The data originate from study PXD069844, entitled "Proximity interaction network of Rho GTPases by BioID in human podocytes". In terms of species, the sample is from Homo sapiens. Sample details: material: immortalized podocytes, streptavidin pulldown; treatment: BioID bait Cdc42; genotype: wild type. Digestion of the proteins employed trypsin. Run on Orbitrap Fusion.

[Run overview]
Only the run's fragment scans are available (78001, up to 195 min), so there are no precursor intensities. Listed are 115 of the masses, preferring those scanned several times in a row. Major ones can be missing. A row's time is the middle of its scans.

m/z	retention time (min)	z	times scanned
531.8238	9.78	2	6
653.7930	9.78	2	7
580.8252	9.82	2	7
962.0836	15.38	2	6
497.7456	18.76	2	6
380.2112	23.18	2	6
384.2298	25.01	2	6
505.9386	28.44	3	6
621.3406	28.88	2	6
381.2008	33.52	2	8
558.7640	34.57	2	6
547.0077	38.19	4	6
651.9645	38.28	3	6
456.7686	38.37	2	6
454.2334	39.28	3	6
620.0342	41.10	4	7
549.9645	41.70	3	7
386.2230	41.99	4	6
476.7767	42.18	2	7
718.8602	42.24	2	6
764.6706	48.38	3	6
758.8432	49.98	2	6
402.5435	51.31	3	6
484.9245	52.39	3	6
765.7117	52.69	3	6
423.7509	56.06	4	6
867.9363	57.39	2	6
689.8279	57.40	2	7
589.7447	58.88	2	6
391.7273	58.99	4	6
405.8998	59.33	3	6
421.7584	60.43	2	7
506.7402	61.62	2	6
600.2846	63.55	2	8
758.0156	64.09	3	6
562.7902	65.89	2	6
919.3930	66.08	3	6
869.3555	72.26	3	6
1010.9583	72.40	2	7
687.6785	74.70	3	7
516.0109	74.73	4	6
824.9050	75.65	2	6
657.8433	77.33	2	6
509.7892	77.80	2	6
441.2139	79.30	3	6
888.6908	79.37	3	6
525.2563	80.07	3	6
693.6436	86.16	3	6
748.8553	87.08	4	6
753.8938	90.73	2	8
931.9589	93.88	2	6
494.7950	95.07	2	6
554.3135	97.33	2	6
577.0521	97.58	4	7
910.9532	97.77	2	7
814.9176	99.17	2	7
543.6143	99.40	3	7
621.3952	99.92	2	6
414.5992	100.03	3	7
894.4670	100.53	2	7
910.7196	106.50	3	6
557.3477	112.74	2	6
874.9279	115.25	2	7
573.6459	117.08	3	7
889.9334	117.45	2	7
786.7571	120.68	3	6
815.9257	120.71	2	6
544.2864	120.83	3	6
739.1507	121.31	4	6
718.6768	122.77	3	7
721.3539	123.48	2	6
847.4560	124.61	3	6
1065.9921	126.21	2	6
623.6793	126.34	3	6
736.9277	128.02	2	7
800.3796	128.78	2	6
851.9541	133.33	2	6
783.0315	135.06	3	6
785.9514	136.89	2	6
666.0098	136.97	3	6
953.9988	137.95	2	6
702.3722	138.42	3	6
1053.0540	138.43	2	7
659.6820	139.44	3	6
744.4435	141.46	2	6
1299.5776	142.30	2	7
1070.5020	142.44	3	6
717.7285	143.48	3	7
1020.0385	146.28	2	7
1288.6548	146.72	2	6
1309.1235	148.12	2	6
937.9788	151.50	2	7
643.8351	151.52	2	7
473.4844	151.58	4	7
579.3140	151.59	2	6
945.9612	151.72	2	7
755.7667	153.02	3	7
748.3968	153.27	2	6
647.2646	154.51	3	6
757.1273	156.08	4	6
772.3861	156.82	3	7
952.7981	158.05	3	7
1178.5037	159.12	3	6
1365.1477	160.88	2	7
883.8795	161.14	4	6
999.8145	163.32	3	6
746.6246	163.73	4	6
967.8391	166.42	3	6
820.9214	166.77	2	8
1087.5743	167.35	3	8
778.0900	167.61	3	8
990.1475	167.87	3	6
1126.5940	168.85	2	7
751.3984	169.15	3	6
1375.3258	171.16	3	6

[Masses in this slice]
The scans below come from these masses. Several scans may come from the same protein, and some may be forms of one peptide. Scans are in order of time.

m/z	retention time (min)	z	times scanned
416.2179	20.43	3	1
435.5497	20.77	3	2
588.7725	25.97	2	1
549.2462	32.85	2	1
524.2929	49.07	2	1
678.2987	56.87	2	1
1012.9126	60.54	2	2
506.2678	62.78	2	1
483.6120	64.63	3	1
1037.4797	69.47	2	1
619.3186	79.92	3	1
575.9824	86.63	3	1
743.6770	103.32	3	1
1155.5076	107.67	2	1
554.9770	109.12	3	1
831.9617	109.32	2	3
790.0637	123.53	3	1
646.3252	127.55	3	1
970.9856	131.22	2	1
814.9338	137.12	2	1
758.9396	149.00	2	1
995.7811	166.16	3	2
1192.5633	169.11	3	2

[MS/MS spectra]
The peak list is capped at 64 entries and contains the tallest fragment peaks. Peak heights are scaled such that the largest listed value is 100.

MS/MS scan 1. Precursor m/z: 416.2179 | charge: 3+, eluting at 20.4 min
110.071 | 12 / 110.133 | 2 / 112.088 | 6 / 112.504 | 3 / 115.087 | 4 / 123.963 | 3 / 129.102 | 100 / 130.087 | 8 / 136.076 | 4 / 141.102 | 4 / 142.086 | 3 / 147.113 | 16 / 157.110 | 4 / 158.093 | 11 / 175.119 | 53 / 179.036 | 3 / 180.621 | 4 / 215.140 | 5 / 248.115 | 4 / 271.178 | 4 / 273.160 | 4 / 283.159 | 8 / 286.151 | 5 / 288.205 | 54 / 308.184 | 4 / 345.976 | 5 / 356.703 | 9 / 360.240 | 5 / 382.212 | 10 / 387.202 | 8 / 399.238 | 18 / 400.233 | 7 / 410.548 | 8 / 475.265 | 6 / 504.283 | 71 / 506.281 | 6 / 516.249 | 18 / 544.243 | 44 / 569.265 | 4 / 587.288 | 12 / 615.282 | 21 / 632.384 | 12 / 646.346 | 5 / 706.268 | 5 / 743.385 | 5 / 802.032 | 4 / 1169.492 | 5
What each peak is: 112.088 = immonium R-NH3; 157.110 = y1-H2O; 158.093 = y1-NH3; 175.119 = y1; 271.178 = y2-NH3; 286.151 = b2; 288.205 = y2; 308.184 = y5-NH3²⁺; 387.202 = a3; 399.238 = y3-H2O; 410.548 = precursor-NH3³⁺; 504.283 = y4; 516.249 = a4; 544.243 = b4; 587.288 = a5; 615.282 = b5; 632.384 = y5; 743.385 = b6
Peptide: REEEAKSELR, 99%
From: Translation initiation factor eIF2B subunit delta (EIF2B4, Q9UI10)

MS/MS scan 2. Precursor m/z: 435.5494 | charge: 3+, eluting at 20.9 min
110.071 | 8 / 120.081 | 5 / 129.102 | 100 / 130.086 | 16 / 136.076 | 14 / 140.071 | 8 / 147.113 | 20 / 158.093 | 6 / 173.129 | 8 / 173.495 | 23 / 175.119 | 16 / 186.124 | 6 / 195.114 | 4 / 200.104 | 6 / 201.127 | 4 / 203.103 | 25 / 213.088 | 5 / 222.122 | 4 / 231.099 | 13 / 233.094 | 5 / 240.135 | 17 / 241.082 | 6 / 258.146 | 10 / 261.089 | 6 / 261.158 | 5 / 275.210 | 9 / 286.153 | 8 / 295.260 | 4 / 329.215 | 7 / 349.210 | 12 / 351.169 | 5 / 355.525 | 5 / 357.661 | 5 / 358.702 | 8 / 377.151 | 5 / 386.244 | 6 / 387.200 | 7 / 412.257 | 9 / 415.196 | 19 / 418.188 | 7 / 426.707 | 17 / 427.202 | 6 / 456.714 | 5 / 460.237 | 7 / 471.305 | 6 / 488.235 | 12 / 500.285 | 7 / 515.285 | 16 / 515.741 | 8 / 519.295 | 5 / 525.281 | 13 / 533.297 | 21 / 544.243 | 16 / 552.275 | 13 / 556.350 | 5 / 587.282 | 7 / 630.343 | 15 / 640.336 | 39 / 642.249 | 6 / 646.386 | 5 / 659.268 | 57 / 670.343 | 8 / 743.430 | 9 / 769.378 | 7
What each peak is: 129.102 = y1-H2O; 130.086 = y1-NH3; 147.113 = y1; 258.146 = y4-H2O²⁺; 275.210 = y2; 286.153 = b2; 386.244 = y3-H2O; 387.200 = a3; 415.196 = b3; 515.285 = y4-H2O; 533.297 = y4; 544.243 = b4; 642.249 = b5-NH3; 646.386 = y5; 659.268 = b5
Peptide: REEEDIEEKK, 99%
From: Protein diaphanous homolog 3 (DIAPH3, Q9NSV4)

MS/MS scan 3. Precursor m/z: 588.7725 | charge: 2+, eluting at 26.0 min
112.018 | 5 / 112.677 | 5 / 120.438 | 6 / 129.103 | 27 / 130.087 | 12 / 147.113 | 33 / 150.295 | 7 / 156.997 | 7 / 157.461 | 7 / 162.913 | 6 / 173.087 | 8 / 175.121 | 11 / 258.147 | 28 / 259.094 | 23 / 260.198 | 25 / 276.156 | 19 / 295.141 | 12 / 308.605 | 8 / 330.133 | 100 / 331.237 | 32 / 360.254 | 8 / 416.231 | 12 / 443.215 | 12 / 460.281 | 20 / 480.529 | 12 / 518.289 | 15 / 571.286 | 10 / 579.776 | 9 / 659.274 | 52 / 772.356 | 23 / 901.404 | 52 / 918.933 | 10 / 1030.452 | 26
Relative to scan 2, this peptide measures about 128.10 Da lighter. The peaks in common include scan 2's b5 and y1. Moved by the same mass: scan 2's y5 to 518.289 (y4 here).
What each peak is: 129.103 = y1-H2O; 130.087 = y1-NH3; 147.113 = y1; 258.147 = y2-H2O; 259.094 = internal-EE; 276.156 = y2; 330.133 = b5²⁺; 518.289 = y4; 579.776 = precursor-H2O²⁺; 659.274 = b5; 772.356 = b6; 901.404 = b7; 1030.452 = b8
Peptide: REEEDIEEK, 98%
From: Protein diaphanous homolog 3 (DIAPH3, Q9NSV4)

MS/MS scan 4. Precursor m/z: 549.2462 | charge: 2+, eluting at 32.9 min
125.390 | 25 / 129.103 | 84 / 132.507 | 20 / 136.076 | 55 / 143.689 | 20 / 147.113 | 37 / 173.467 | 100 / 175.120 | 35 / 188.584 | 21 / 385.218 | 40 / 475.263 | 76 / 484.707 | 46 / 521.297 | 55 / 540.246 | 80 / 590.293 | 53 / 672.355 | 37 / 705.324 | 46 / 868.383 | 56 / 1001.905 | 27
What each peak is: 136.076 = immonium Y; 175.120 = y1; 475.263 = y5; 540.246 = precursor-H2O²⁺; 590.293 = y6; 705.324 = y7; 868.383 = y8
Peptide: QTYDDGAATR, 98%
From: Zinc finger CCCH domain-containing protein 14 (ZC3H14, Q6PJT7)

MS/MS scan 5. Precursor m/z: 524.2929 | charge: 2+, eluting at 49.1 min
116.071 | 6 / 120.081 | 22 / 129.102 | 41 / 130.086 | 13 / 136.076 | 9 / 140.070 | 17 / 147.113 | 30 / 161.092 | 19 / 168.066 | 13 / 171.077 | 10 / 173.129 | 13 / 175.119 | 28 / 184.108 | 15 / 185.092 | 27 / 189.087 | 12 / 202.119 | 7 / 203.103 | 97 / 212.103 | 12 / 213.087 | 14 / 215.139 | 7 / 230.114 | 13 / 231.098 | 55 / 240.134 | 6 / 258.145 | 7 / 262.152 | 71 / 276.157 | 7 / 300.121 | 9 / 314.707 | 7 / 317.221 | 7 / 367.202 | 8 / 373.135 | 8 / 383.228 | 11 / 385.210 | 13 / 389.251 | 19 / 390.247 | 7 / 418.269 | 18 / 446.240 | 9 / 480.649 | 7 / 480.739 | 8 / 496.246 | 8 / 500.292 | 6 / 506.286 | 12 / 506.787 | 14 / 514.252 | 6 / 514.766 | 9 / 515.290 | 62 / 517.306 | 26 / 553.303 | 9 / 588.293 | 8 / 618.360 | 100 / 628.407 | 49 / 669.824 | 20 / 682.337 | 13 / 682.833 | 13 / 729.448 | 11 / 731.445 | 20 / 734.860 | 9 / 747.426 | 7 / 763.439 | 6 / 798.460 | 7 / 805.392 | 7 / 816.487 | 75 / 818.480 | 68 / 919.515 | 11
What each peak is: 175.119 = y1; 202.119 = a2; 212.103 = b2-H2O; 213.087 = b2-NH3; 230.114 = b2; 300.121 = b3-NH3; 389.251 = y3; 500.292 = y4-NH3; 514.252 = b5-NH3; 515.290 = precursor-H2O²⁺; 517.306 = y4; 618.360 = y5; 731.445 = y6; 818.480 = y7; 919.515 = y8
Peptide: QTSITQTIR, 99%
From: Inactive rhomboid protein 1 (RHBDF1, Q96CC6)

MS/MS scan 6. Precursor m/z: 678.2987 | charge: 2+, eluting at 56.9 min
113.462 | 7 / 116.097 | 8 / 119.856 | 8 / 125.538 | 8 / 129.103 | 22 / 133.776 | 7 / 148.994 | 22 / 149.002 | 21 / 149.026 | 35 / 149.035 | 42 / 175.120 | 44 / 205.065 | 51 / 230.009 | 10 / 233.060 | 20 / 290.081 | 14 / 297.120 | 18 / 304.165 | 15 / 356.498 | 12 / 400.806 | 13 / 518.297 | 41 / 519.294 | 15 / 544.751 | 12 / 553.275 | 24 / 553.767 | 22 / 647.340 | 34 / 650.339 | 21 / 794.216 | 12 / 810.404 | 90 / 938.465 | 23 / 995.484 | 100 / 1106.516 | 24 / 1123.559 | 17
What each peak is: 175.120 = y1; 205.065 = a2; 233.060 = b2; 290.081 = internal-C[+58.0055]Q; 304.165 = y2; 518.297 = y4; 553.275 = y9-H2O²⁺; 553.767 = y9-NH3²⁺; 647.340 = y5; 810.404 = y6; 938.465 = y7; 995.484 = y8; 1106.516 = y9-NH3
Peptide: AC[+58.0055]QGQYETIER, 99%
From: TBC1 domain family member 10A (TBC1D10A, Q9BXI6)

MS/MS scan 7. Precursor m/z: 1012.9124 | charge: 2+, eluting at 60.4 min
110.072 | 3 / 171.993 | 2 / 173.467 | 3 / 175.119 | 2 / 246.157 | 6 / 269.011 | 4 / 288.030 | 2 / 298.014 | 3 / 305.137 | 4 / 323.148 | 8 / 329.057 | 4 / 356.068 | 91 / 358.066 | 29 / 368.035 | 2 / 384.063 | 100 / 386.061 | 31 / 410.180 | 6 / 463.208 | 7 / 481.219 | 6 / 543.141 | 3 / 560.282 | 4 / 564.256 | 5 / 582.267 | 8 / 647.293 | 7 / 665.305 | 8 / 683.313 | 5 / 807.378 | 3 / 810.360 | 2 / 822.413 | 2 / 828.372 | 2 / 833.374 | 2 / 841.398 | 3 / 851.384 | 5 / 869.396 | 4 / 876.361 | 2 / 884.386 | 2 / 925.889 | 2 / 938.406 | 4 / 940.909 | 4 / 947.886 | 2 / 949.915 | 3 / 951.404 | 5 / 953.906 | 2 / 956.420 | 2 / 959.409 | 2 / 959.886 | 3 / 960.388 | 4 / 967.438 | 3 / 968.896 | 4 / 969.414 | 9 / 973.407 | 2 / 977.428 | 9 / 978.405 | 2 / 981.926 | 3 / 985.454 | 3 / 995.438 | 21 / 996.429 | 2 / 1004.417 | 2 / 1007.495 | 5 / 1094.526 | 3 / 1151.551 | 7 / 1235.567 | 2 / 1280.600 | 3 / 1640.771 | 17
What each peak is: none
Peptide: unassigned

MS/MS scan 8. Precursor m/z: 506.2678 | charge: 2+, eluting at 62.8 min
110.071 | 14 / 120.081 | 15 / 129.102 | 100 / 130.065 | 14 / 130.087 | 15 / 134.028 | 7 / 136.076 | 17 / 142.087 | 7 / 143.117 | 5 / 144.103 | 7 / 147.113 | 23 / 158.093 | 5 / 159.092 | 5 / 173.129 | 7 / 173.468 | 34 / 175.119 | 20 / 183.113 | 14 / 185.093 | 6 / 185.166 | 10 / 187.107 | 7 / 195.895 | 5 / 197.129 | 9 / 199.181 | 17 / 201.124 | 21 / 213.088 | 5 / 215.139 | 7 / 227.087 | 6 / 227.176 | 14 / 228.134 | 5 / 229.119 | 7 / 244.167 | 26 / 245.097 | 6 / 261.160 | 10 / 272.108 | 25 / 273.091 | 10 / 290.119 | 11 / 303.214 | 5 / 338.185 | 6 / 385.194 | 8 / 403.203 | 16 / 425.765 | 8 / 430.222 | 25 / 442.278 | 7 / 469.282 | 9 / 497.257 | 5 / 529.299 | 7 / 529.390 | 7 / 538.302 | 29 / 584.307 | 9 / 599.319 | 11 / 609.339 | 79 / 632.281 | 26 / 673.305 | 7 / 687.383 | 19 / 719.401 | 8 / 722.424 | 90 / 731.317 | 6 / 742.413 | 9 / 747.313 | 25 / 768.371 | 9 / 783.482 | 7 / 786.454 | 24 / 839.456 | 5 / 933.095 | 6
What each peak is: 134.028 = a1; 136.076 = immonium Y; 158.093 = y1-NH3; 175.119 = y1; 272.108 = b2-H2O; 273.091 = b2-NH3; 290.119 = b2; 338.185 = y2; 385.194 = b3-H2O; 403.203 = b3; 425.765 = y7²⁺; 538.302 = y4; 609.339 = y5; 722.424 = y6
Peptide: C[+58.0055]KLASLYR, 99%
From: Gamma-adducin (ADD3, Q9UEY8)

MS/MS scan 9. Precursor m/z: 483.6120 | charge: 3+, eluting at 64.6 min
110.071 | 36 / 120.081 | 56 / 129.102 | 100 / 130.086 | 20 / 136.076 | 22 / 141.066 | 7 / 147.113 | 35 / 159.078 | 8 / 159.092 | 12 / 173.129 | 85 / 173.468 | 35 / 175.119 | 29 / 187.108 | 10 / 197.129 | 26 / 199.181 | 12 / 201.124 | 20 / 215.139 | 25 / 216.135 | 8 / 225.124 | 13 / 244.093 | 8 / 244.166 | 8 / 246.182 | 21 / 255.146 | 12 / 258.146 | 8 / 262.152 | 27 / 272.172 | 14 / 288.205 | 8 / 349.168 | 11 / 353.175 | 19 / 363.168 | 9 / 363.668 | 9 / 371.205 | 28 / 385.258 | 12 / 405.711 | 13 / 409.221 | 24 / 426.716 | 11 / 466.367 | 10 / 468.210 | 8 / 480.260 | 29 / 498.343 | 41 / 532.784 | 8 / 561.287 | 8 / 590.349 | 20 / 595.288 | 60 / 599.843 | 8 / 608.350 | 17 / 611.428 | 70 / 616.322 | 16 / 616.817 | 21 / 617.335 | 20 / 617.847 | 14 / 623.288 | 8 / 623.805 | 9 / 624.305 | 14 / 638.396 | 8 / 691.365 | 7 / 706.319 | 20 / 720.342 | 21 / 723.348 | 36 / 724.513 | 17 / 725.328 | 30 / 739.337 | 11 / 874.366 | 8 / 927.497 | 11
What each peak is: 110.071 = immonium H; 175.119 = y1; 216.135 = b2; 255.146 = y2-NH3; 272.172 = y2; 363.168 = b6²⁺; 385.258 = y3; 498.343 = y4; 532.784 = b9²⁺; 608.350 = y10-H2O²⁺; 611.428 = y5; 724.513 = y6; 725.328 = b6
Peptide: SKEQDHIIIIPR, 99%
From: Gamma-adducin (ADD3, Q9UEY8)

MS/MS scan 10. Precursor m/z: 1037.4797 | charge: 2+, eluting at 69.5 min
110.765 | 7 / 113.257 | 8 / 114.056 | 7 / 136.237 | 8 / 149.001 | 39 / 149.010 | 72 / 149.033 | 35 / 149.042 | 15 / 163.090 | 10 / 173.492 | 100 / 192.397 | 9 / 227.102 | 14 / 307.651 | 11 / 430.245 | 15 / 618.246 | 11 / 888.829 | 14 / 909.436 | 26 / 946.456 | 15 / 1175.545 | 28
What each peak is: 430.245 = y4; 946.456 = y8; 1175.545 = y11
Peptide: GAEPETGSAVSAAQC[+58.0055]QVGPTR, 60%
From: Translation initiation factor eIF2B subunit delta (EIF2B4, Q9UI10), if the peptide is right

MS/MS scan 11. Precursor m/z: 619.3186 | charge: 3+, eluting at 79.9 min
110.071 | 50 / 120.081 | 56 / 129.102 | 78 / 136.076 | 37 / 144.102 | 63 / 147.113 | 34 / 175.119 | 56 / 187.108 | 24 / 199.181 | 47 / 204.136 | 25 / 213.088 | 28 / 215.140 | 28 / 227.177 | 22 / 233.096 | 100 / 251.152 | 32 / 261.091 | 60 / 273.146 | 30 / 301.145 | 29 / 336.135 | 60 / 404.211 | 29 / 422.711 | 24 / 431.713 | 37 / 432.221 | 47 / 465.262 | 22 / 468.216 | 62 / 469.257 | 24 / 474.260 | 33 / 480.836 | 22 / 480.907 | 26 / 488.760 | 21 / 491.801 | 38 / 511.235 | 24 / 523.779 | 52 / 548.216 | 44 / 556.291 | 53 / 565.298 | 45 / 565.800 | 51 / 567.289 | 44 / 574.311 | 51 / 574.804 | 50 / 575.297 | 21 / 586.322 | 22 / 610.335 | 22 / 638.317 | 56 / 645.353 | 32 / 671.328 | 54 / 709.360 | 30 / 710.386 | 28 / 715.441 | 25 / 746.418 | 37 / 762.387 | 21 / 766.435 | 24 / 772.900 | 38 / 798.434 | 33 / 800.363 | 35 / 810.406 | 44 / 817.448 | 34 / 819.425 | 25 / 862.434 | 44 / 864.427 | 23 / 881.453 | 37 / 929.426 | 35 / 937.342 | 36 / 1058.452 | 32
What each peak is: 110.071 = immonium H; 129.102 = y1-H2O; 147.113 = y1; 233.096 = a2; 261.091 = b2; 422.711 = b7-H2O²⁺; 431.713 = b7²⁺; 432.221 = y9-H2O²⁺; 468.216 = y4; 488.760 = y10-H2O²⁺; 511.235 = b4; 523.779 = b9²⁺; 565.298 = b10-H2O²⁺; 565.800 = b10-H2O²⁺+i; 567.289 = y5; 574.311 = b10²⁺; 638.317 = y6; 709.360 = y7; 766.435 = y15-CH4SO²⁺; 772.900 = b15-H2O²⁺; 798.434 = y15²⁺; 810.406 = y8; 817.448 = y9-CH4SO; 862.434 = b7; 864.427 = y9-NH3; 881.453 = y9
Peptide: C[+58.0055]VIHIHTLATAAVSSM[+15.9949]K, 99%
From: Gamma-adducin (ADD3, Q9UEY8)
Likely interfering peptide: TPVKPSSVEEEDSFFR [z=3] - 175.119 = y1; 469.257 = y3; 556.291 = y4; 800.363 = y6; 1058.452 = y8

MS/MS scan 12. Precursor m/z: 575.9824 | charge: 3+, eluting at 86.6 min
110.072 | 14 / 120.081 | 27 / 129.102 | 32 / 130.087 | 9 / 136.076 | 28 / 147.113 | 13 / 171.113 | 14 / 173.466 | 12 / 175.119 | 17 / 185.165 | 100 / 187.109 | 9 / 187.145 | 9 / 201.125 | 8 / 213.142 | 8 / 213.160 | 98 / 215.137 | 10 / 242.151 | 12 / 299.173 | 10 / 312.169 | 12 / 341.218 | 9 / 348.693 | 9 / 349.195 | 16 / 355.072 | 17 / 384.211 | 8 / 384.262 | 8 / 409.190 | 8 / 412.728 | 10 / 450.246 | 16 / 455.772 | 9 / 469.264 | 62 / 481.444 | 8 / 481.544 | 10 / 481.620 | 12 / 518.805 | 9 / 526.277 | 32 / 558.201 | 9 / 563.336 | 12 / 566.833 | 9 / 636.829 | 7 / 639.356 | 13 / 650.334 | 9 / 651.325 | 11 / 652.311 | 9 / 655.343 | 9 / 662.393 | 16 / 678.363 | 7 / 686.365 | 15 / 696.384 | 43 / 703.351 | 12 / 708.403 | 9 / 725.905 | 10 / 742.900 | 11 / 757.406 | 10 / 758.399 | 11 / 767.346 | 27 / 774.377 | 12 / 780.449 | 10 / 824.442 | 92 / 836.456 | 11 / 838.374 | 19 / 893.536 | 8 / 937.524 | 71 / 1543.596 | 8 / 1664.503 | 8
What each peak is: 110.072 = immonium H; 175.119 = y1; 185.165 = a2; 213.160 = b2; 242.151 = internal-LGA; 409.190 = y3; 636.829 = y12²⁺; 652.311 = y6; 662.393 = b7; 757.406 = y15²⁺; 767.346 = y7; 774.377 = y8-CH4SO; 838.374 = y8
Peptide: VLLGAHALLAN[+0.9840]GSVM[+15.9949]SR, 99%
From: Translation initiation factor eIF2B subunit delta (EIF2B4, Q9UI10)

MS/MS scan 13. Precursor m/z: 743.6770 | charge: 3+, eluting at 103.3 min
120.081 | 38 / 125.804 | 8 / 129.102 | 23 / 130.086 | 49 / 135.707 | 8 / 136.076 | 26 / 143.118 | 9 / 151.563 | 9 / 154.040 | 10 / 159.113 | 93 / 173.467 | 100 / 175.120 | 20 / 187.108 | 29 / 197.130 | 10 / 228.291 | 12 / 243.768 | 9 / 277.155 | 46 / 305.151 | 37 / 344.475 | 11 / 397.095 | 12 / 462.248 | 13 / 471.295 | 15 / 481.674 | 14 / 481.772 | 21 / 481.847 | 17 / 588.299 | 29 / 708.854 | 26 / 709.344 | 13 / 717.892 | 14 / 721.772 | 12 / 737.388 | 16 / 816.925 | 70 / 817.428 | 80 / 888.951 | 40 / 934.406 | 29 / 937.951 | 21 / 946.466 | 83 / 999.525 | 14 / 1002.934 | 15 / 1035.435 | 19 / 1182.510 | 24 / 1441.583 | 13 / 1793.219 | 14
What each peak is: none
Peptide: no confident match

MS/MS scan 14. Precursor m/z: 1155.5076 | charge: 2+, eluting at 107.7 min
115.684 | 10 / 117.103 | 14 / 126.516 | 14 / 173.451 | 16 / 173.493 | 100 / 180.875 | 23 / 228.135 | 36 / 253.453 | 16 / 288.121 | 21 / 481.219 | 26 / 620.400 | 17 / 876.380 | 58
What each peak is: 228.135 = b2; 288.121 = internal-TDA; 876.380 = y7
Peptide: VQTDAFVSNELDDPDDLQC[+58.0055]K, 60%
From: Translation initiation factor eIF2B subunit delta (EIF2B4, Q9UI10), if the peptide is right

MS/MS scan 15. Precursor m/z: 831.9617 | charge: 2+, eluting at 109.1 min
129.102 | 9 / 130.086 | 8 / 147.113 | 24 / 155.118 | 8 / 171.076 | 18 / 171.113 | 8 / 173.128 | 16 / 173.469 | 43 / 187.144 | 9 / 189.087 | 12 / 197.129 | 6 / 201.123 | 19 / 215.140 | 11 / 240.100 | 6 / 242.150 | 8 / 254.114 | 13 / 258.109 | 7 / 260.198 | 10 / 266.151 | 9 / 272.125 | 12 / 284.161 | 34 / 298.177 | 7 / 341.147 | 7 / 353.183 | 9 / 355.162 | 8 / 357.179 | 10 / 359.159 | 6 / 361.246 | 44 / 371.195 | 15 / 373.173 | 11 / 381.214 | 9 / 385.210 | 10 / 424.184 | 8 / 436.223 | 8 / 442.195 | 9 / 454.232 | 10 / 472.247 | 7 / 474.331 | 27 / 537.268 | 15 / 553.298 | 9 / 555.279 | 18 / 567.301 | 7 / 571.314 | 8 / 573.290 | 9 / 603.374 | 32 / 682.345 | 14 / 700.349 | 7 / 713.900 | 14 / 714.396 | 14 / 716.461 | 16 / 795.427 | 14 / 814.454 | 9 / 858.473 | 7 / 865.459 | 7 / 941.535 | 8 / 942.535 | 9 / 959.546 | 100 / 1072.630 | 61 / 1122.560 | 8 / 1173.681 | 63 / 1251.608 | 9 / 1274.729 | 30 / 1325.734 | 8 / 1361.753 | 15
What each peak is: 129.102 = y1-H2O; 130.086 = y1-NH3; 147.113 = y1; 171.076 = internal-ST-H2O; 173.128 = a2; 187.144 = internal-TI-CO; 189.087 = internal-ST; 197.129 = internal-TI-H2O; 201.123 = b2; 215.140 = internal-TI; 260.198 = y2; 284.161 = b3-H2O; 357.179 = internal-IEN; 361.246 = y3; 371.195 = b4-H2O; 472.247 = b5-H2O; 474.331 = y4; 573.290 = b6-H2O; 603.374 = y5; 716.461 = y6; 941.535 = y8-H2O; 942.535 = y8-H2O+i; 959.546 = y8; 1072.630 = y9; 1173.681 = y10; 1274.729 = y11; 1361.753 = y12
Peptide: LSTSTTIENIEITIK, 99%
From: Gamma-adducin (ADD3, Q9UEY8)
Likely interfering peptide: AVLQEEQANLWFSK [z=2] - 171.113 = b2; 381.214 = y3; 865.459 = y7; 1122.560 = y9; 1251.608 = y10

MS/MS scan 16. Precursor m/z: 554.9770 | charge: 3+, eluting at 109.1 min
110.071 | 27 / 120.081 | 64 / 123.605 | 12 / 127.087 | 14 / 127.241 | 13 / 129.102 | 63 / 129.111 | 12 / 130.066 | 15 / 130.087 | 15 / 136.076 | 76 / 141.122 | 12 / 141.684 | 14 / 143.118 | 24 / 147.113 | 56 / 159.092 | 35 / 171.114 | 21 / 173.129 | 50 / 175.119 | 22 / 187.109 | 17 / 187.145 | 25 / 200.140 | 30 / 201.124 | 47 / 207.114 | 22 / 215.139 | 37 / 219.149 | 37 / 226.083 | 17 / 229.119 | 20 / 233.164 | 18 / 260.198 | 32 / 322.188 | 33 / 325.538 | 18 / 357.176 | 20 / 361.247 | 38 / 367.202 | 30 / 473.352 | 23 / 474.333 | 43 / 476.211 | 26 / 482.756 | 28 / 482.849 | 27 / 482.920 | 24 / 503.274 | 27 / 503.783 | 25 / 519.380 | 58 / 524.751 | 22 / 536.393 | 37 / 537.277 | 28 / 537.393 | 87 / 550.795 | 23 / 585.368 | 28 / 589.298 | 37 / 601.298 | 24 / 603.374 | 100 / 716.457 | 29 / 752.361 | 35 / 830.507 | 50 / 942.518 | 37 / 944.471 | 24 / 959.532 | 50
The same neutral mass as scan 15, in a different charge state and at about the same time. Shared peaks include scan 15's b2, y1, y2, y3, y4, y5, y6 and y8.
What each peak is: 129.102 = y1-H2O; 130.087 = y1-NH3; 147.113 = y1; 173.129 = a2; 201.124 = b2; 260.198 = y2; 357.176 = internal-IEN; 361.247 = y3; 474.333 = y4; 585.368 = y5-H2O; 603.374 = y5; 716.457 = y6; 830.507 = y7; 942.518 = y8-NH3; 959.532 = y8
Peptide: LSTSTTIENIEITIK, 99%
From: Gamma-adducin (ADD3, Q9UEY8)

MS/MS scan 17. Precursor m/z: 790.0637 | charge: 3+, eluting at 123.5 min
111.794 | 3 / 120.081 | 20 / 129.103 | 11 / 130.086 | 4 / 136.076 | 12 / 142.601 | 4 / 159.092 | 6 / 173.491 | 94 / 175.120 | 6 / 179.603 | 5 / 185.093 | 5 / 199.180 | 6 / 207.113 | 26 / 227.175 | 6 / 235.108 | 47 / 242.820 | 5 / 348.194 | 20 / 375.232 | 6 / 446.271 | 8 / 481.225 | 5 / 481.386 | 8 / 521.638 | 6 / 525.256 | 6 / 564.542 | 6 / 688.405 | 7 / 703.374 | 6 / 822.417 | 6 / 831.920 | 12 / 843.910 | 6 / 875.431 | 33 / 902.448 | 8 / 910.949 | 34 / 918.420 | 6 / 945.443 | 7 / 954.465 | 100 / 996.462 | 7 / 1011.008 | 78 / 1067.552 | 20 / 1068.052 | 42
What each peak is: 120.081 = immonium F; 159.092 = immonium W; 175.120 = y1; 199.180 = internal-IL-CO; 207.113 = a2; 227.175 = internal-IL; 235.108 = b2; 348.194 = b3; 446.271 = y4; 688.405 = y6; 831.920 = y14²⁺; 875.431 = y15²⁺; 910.949 = y16²⁺; 954.465 = y17²⁺; 1011.008 = y18²⁺; 1067.552 = y19²⁺; 1068.052 = y19²⁺+i
Peptide: SFILSASSATERDEWLEAISR, 99%
From: FYVE, RhoGEF and PH domain-containing protein 6 (FGD6, Q6ZV73)

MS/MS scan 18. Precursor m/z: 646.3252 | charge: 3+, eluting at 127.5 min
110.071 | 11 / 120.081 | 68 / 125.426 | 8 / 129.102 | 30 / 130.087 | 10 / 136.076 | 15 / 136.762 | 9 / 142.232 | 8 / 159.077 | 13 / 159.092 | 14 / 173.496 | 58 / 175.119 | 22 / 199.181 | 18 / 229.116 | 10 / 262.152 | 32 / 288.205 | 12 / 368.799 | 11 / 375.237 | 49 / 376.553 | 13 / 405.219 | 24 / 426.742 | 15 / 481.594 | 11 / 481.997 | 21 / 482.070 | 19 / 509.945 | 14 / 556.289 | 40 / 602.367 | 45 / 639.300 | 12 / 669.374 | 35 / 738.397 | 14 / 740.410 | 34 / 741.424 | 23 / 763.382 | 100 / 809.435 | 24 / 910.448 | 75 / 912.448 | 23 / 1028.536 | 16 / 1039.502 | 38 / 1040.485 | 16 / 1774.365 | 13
What each peak is: 110.071 = immonium H; 120.081 = immonium F; 159.077 = internal-AS; 175.119 = y1; 262.152 = y2; 375.237 = y3; 405.219 = b8-H2O²⁺; 556.289 = b5; 602.367 = y5; 669.374 = b6; 740.410 = b7; 763.382 = y6; 809.435 = b8-H2O; 910.448 = y7
Peptide: AHSLFLASAEFC[+58.0055]NILSR, 99%
From: Death domain-associated protein 6 (DAXX, Q9UER7)

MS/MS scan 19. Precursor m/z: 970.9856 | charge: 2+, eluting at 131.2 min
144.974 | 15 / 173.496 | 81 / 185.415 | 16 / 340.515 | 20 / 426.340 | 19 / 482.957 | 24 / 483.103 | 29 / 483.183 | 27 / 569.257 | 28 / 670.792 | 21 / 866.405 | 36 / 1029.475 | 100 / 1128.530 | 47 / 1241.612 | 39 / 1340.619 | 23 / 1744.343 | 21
What each peak is: 569.257 = b6-H2O; 866.405 = y8; 1029.475 = y9; 1128.530 = y10; 1241.612 = y11
Peptide: ISN[+0.9840]GDVILVYGC[+58.0055]SSLVSR, 60%
From: Translation initiation factor eIF2B subunit delta (EIF2B4, Q9UI10), if the peptide is right

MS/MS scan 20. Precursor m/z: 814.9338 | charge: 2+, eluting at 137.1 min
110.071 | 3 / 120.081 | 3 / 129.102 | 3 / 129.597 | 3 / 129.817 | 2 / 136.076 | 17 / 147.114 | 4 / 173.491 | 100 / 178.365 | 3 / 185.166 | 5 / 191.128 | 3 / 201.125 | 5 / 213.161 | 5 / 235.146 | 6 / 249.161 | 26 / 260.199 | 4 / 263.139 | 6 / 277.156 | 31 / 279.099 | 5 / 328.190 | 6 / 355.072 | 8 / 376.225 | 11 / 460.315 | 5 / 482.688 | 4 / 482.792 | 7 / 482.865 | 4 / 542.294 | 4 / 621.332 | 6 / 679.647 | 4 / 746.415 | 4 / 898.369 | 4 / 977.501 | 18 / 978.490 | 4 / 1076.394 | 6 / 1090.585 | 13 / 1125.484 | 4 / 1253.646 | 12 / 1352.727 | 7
What each peak is: 129.102 = y1-H2O; 136.076 = immonium Y; 147.114 = y1; 185.166 = internal-VL-CO; 201.125 = internal-TV; 213.161 = internal-VL; 235.146 = internal-YV-CO; 249.161 = a2; 260.199 = y2; 263.139 = internal-YV; 277.156 = b2; 376.225 = b3; 460.315 = y4; 621.332 = y5; 977.501 = y8; 1090.585 = y9; 1253.646 = y10; 1352.727 = y11
Peptide: LYVYINELC[+58.0055]TVLK, 99%
From: Death domain-associated protein 6 (DAXX, Q9UER7)

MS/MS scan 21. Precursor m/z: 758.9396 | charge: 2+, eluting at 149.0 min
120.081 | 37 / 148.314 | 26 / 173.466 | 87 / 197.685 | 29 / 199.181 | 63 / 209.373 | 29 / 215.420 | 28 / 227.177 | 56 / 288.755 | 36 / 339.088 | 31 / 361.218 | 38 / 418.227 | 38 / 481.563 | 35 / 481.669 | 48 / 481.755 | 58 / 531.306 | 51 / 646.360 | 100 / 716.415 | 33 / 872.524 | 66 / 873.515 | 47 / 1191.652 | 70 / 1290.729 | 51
What each peak is: 120.081 = immonium F; 199.181 = a2; 227.177 = b2; 361.218 = y3; 646.360 = y6; 872.524 = y8; 1191.652 = y11; 1290.729 = y12
Peptide: LLVDGFLLGIDVSR, 90%
From: Rho GTPase-activating protein 35 (ARHGAP35, Q9NRY4)

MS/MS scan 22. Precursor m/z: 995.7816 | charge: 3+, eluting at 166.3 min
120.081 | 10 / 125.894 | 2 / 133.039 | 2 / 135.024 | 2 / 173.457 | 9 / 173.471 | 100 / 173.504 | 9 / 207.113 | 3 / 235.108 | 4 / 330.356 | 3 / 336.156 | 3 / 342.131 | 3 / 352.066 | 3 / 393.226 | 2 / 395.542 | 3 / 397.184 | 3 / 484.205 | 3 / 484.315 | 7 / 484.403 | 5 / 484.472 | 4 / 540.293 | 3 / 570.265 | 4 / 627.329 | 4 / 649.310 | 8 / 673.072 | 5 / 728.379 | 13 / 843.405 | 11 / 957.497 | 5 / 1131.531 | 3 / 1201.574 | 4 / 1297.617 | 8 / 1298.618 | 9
What each peak is: 120.081 = immonium F; 207.113 = a2; 235.108 = b2; 336.156 = b3; 342.131 = internal-PDE; 393.226 = y3; 540.293 = y4; 627.329 = y5; 649.310 = y11²⁺; 728.379 = y6; 843.405 = y7; 1297.617 = y11; 1298.618 = y11+i
Peptide: SFTPASFLEEDTTDFPDELDTSFFAR, 90%
From: Inactive rhomboid protein 1 (RHBDF1, Q96CC6)

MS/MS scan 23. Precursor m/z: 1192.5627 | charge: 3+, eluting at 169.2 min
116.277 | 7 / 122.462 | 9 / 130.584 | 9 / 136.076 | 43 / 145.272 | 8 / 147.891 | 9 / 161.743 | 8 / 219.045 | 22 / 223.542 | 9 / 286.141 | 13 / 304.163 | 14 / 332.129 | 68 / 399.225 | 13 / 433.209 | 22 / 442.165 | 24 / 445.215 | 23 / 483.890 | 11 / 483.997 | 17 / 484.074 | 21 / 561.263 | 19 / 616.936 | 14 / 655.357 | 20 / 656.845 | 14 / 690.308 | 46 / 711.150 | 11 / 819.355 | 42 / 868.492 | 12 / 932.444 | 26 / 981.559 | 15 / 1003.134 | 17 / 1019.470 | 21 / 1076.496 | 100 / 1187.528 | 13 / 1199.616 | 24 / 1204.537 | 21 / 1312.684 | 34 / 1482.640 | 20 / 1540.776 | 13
What each peak is: 136.076 = immonium Y; 219.045 = b2; 286.141 = internal-LGD; 304.163 = y2; 332.129 = b3; 399.225 = internal-LLGD; 433.209 = y3; 442.165 = internal-YYD; 445.215 = b4; 561.263 = y4; 655.357 = b6; 690.308 = y5; 819.355 = y6; 932.444 = y7; 1019.470 = y8; 1076.496 = y9; 1187.528 = y10-NH3; 1199.616 = b11; 1204.537 = y10; 1312.684 = b12; 1482.640 = y12
Peptide: C[+58.0055]GILPISQESLLLGDVAYYDYQGSLEEQEER, 99%
From: Gamma-adducin (ADD3, Q9UEY8)

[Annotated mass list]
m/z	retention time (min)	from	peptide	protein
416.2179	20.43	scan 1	REEEAKSELR	EIF2B4
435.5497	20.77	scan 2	REEEDIEEKK	DIAPH3
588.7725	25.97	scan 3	REEEDIEEK	DIAPH3
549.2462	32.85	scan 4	QTYDDGAATR	ZC3H14
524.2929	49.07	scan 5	QTSITQTIR	RHBDF1
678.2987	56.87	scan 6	AC[+58.0055]QGQYETIER	TBC1D10A
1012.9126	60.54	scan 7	not assigned	-
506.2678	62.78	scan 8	C[+58.0055]KLASLYR	ADD3
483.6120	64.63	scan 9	SKEQDHIIIIPR	ADD3
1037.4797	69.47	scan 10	GAEPETGSAVSAAQC[+58.0055]QVGPTR (uncertain)	EIF2B4, if the peptide is right
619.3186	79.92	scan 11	C[+58.0055]VIHIHTLATAAVSSM[+15.9949]K	ADD3
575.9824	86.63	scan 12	VLLGAHALLAN[+0.9840]GSVM[+15.9949]SR	EIF2B4
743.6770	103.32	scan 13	not assigned	-
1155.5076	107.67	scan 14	VQTDAFVSNELDDPDDLQC[+58.0055]K (uncertain)	EIF2B4, if the peptide is right
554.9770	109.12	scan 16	LSTSTTIENIEITIK	ADD3
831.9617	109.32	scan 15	LSTSTTIENIEITIK	ADD3
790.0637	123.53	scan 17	SFILSASSATERDEWLEAISR	FGD6
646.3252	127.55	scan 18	AHSLFLASAEFC[+58.0055]NILSR	DAXX
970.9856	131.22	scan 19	ISN[+0.9840]GDVILVYGC[+58.0055]SSLVSR (uncertain)	EIF2B4, if the peptide is right
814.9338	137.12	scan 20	LYVYINELC[+58.0055]TVLK	DAXX
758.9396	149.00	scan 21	LLVDGFLLGIDVSR	ARHGAP35
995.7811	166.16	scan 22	SFTPASFLEEDTTDFPDELDTSFFAR	RHBDF1
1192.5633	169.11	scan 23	C[+58.0055]GILPISQESLLLGDVAYYDYQGSLEEQEER	ADD3

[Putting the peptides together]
- Scans 1 and 12: 2 peptides of Translation initiation factor eIF2B subunit delta (EIF2B4, Q9UI10). These scans cover residues 292-301 and 401-417 of its 523 residues. Scans 10, 14 and 19 may belong here too.
- Scans 2 and 3: 2 peptides of Protein diaphanous homolog 3 (DIAPH3, Q9NSV4). These scans cover residues 694-703 of its 1193 residues.
- Scans 5 and 22: 2 peptides of Inactive rhomboid protein 1 (RHBDF1, Q96CC6). These scans cover residues 74-82 and 240-265 of its 855 residues.
- Scans 8, 9, 11, 15, 16 and 23: 5 peptides of Gamma-adducin (ADD3, Q9UEY8). These scans cover residues 139-146, 166-177, 228-275 and 649-663 of its 706 residues.
- Scans 18 and 20: 2 peptides of Death domain-associated protein 6 (DAXX, Q9UER7). These scans cover residues 95-111 and 123-135 of its 740 residues.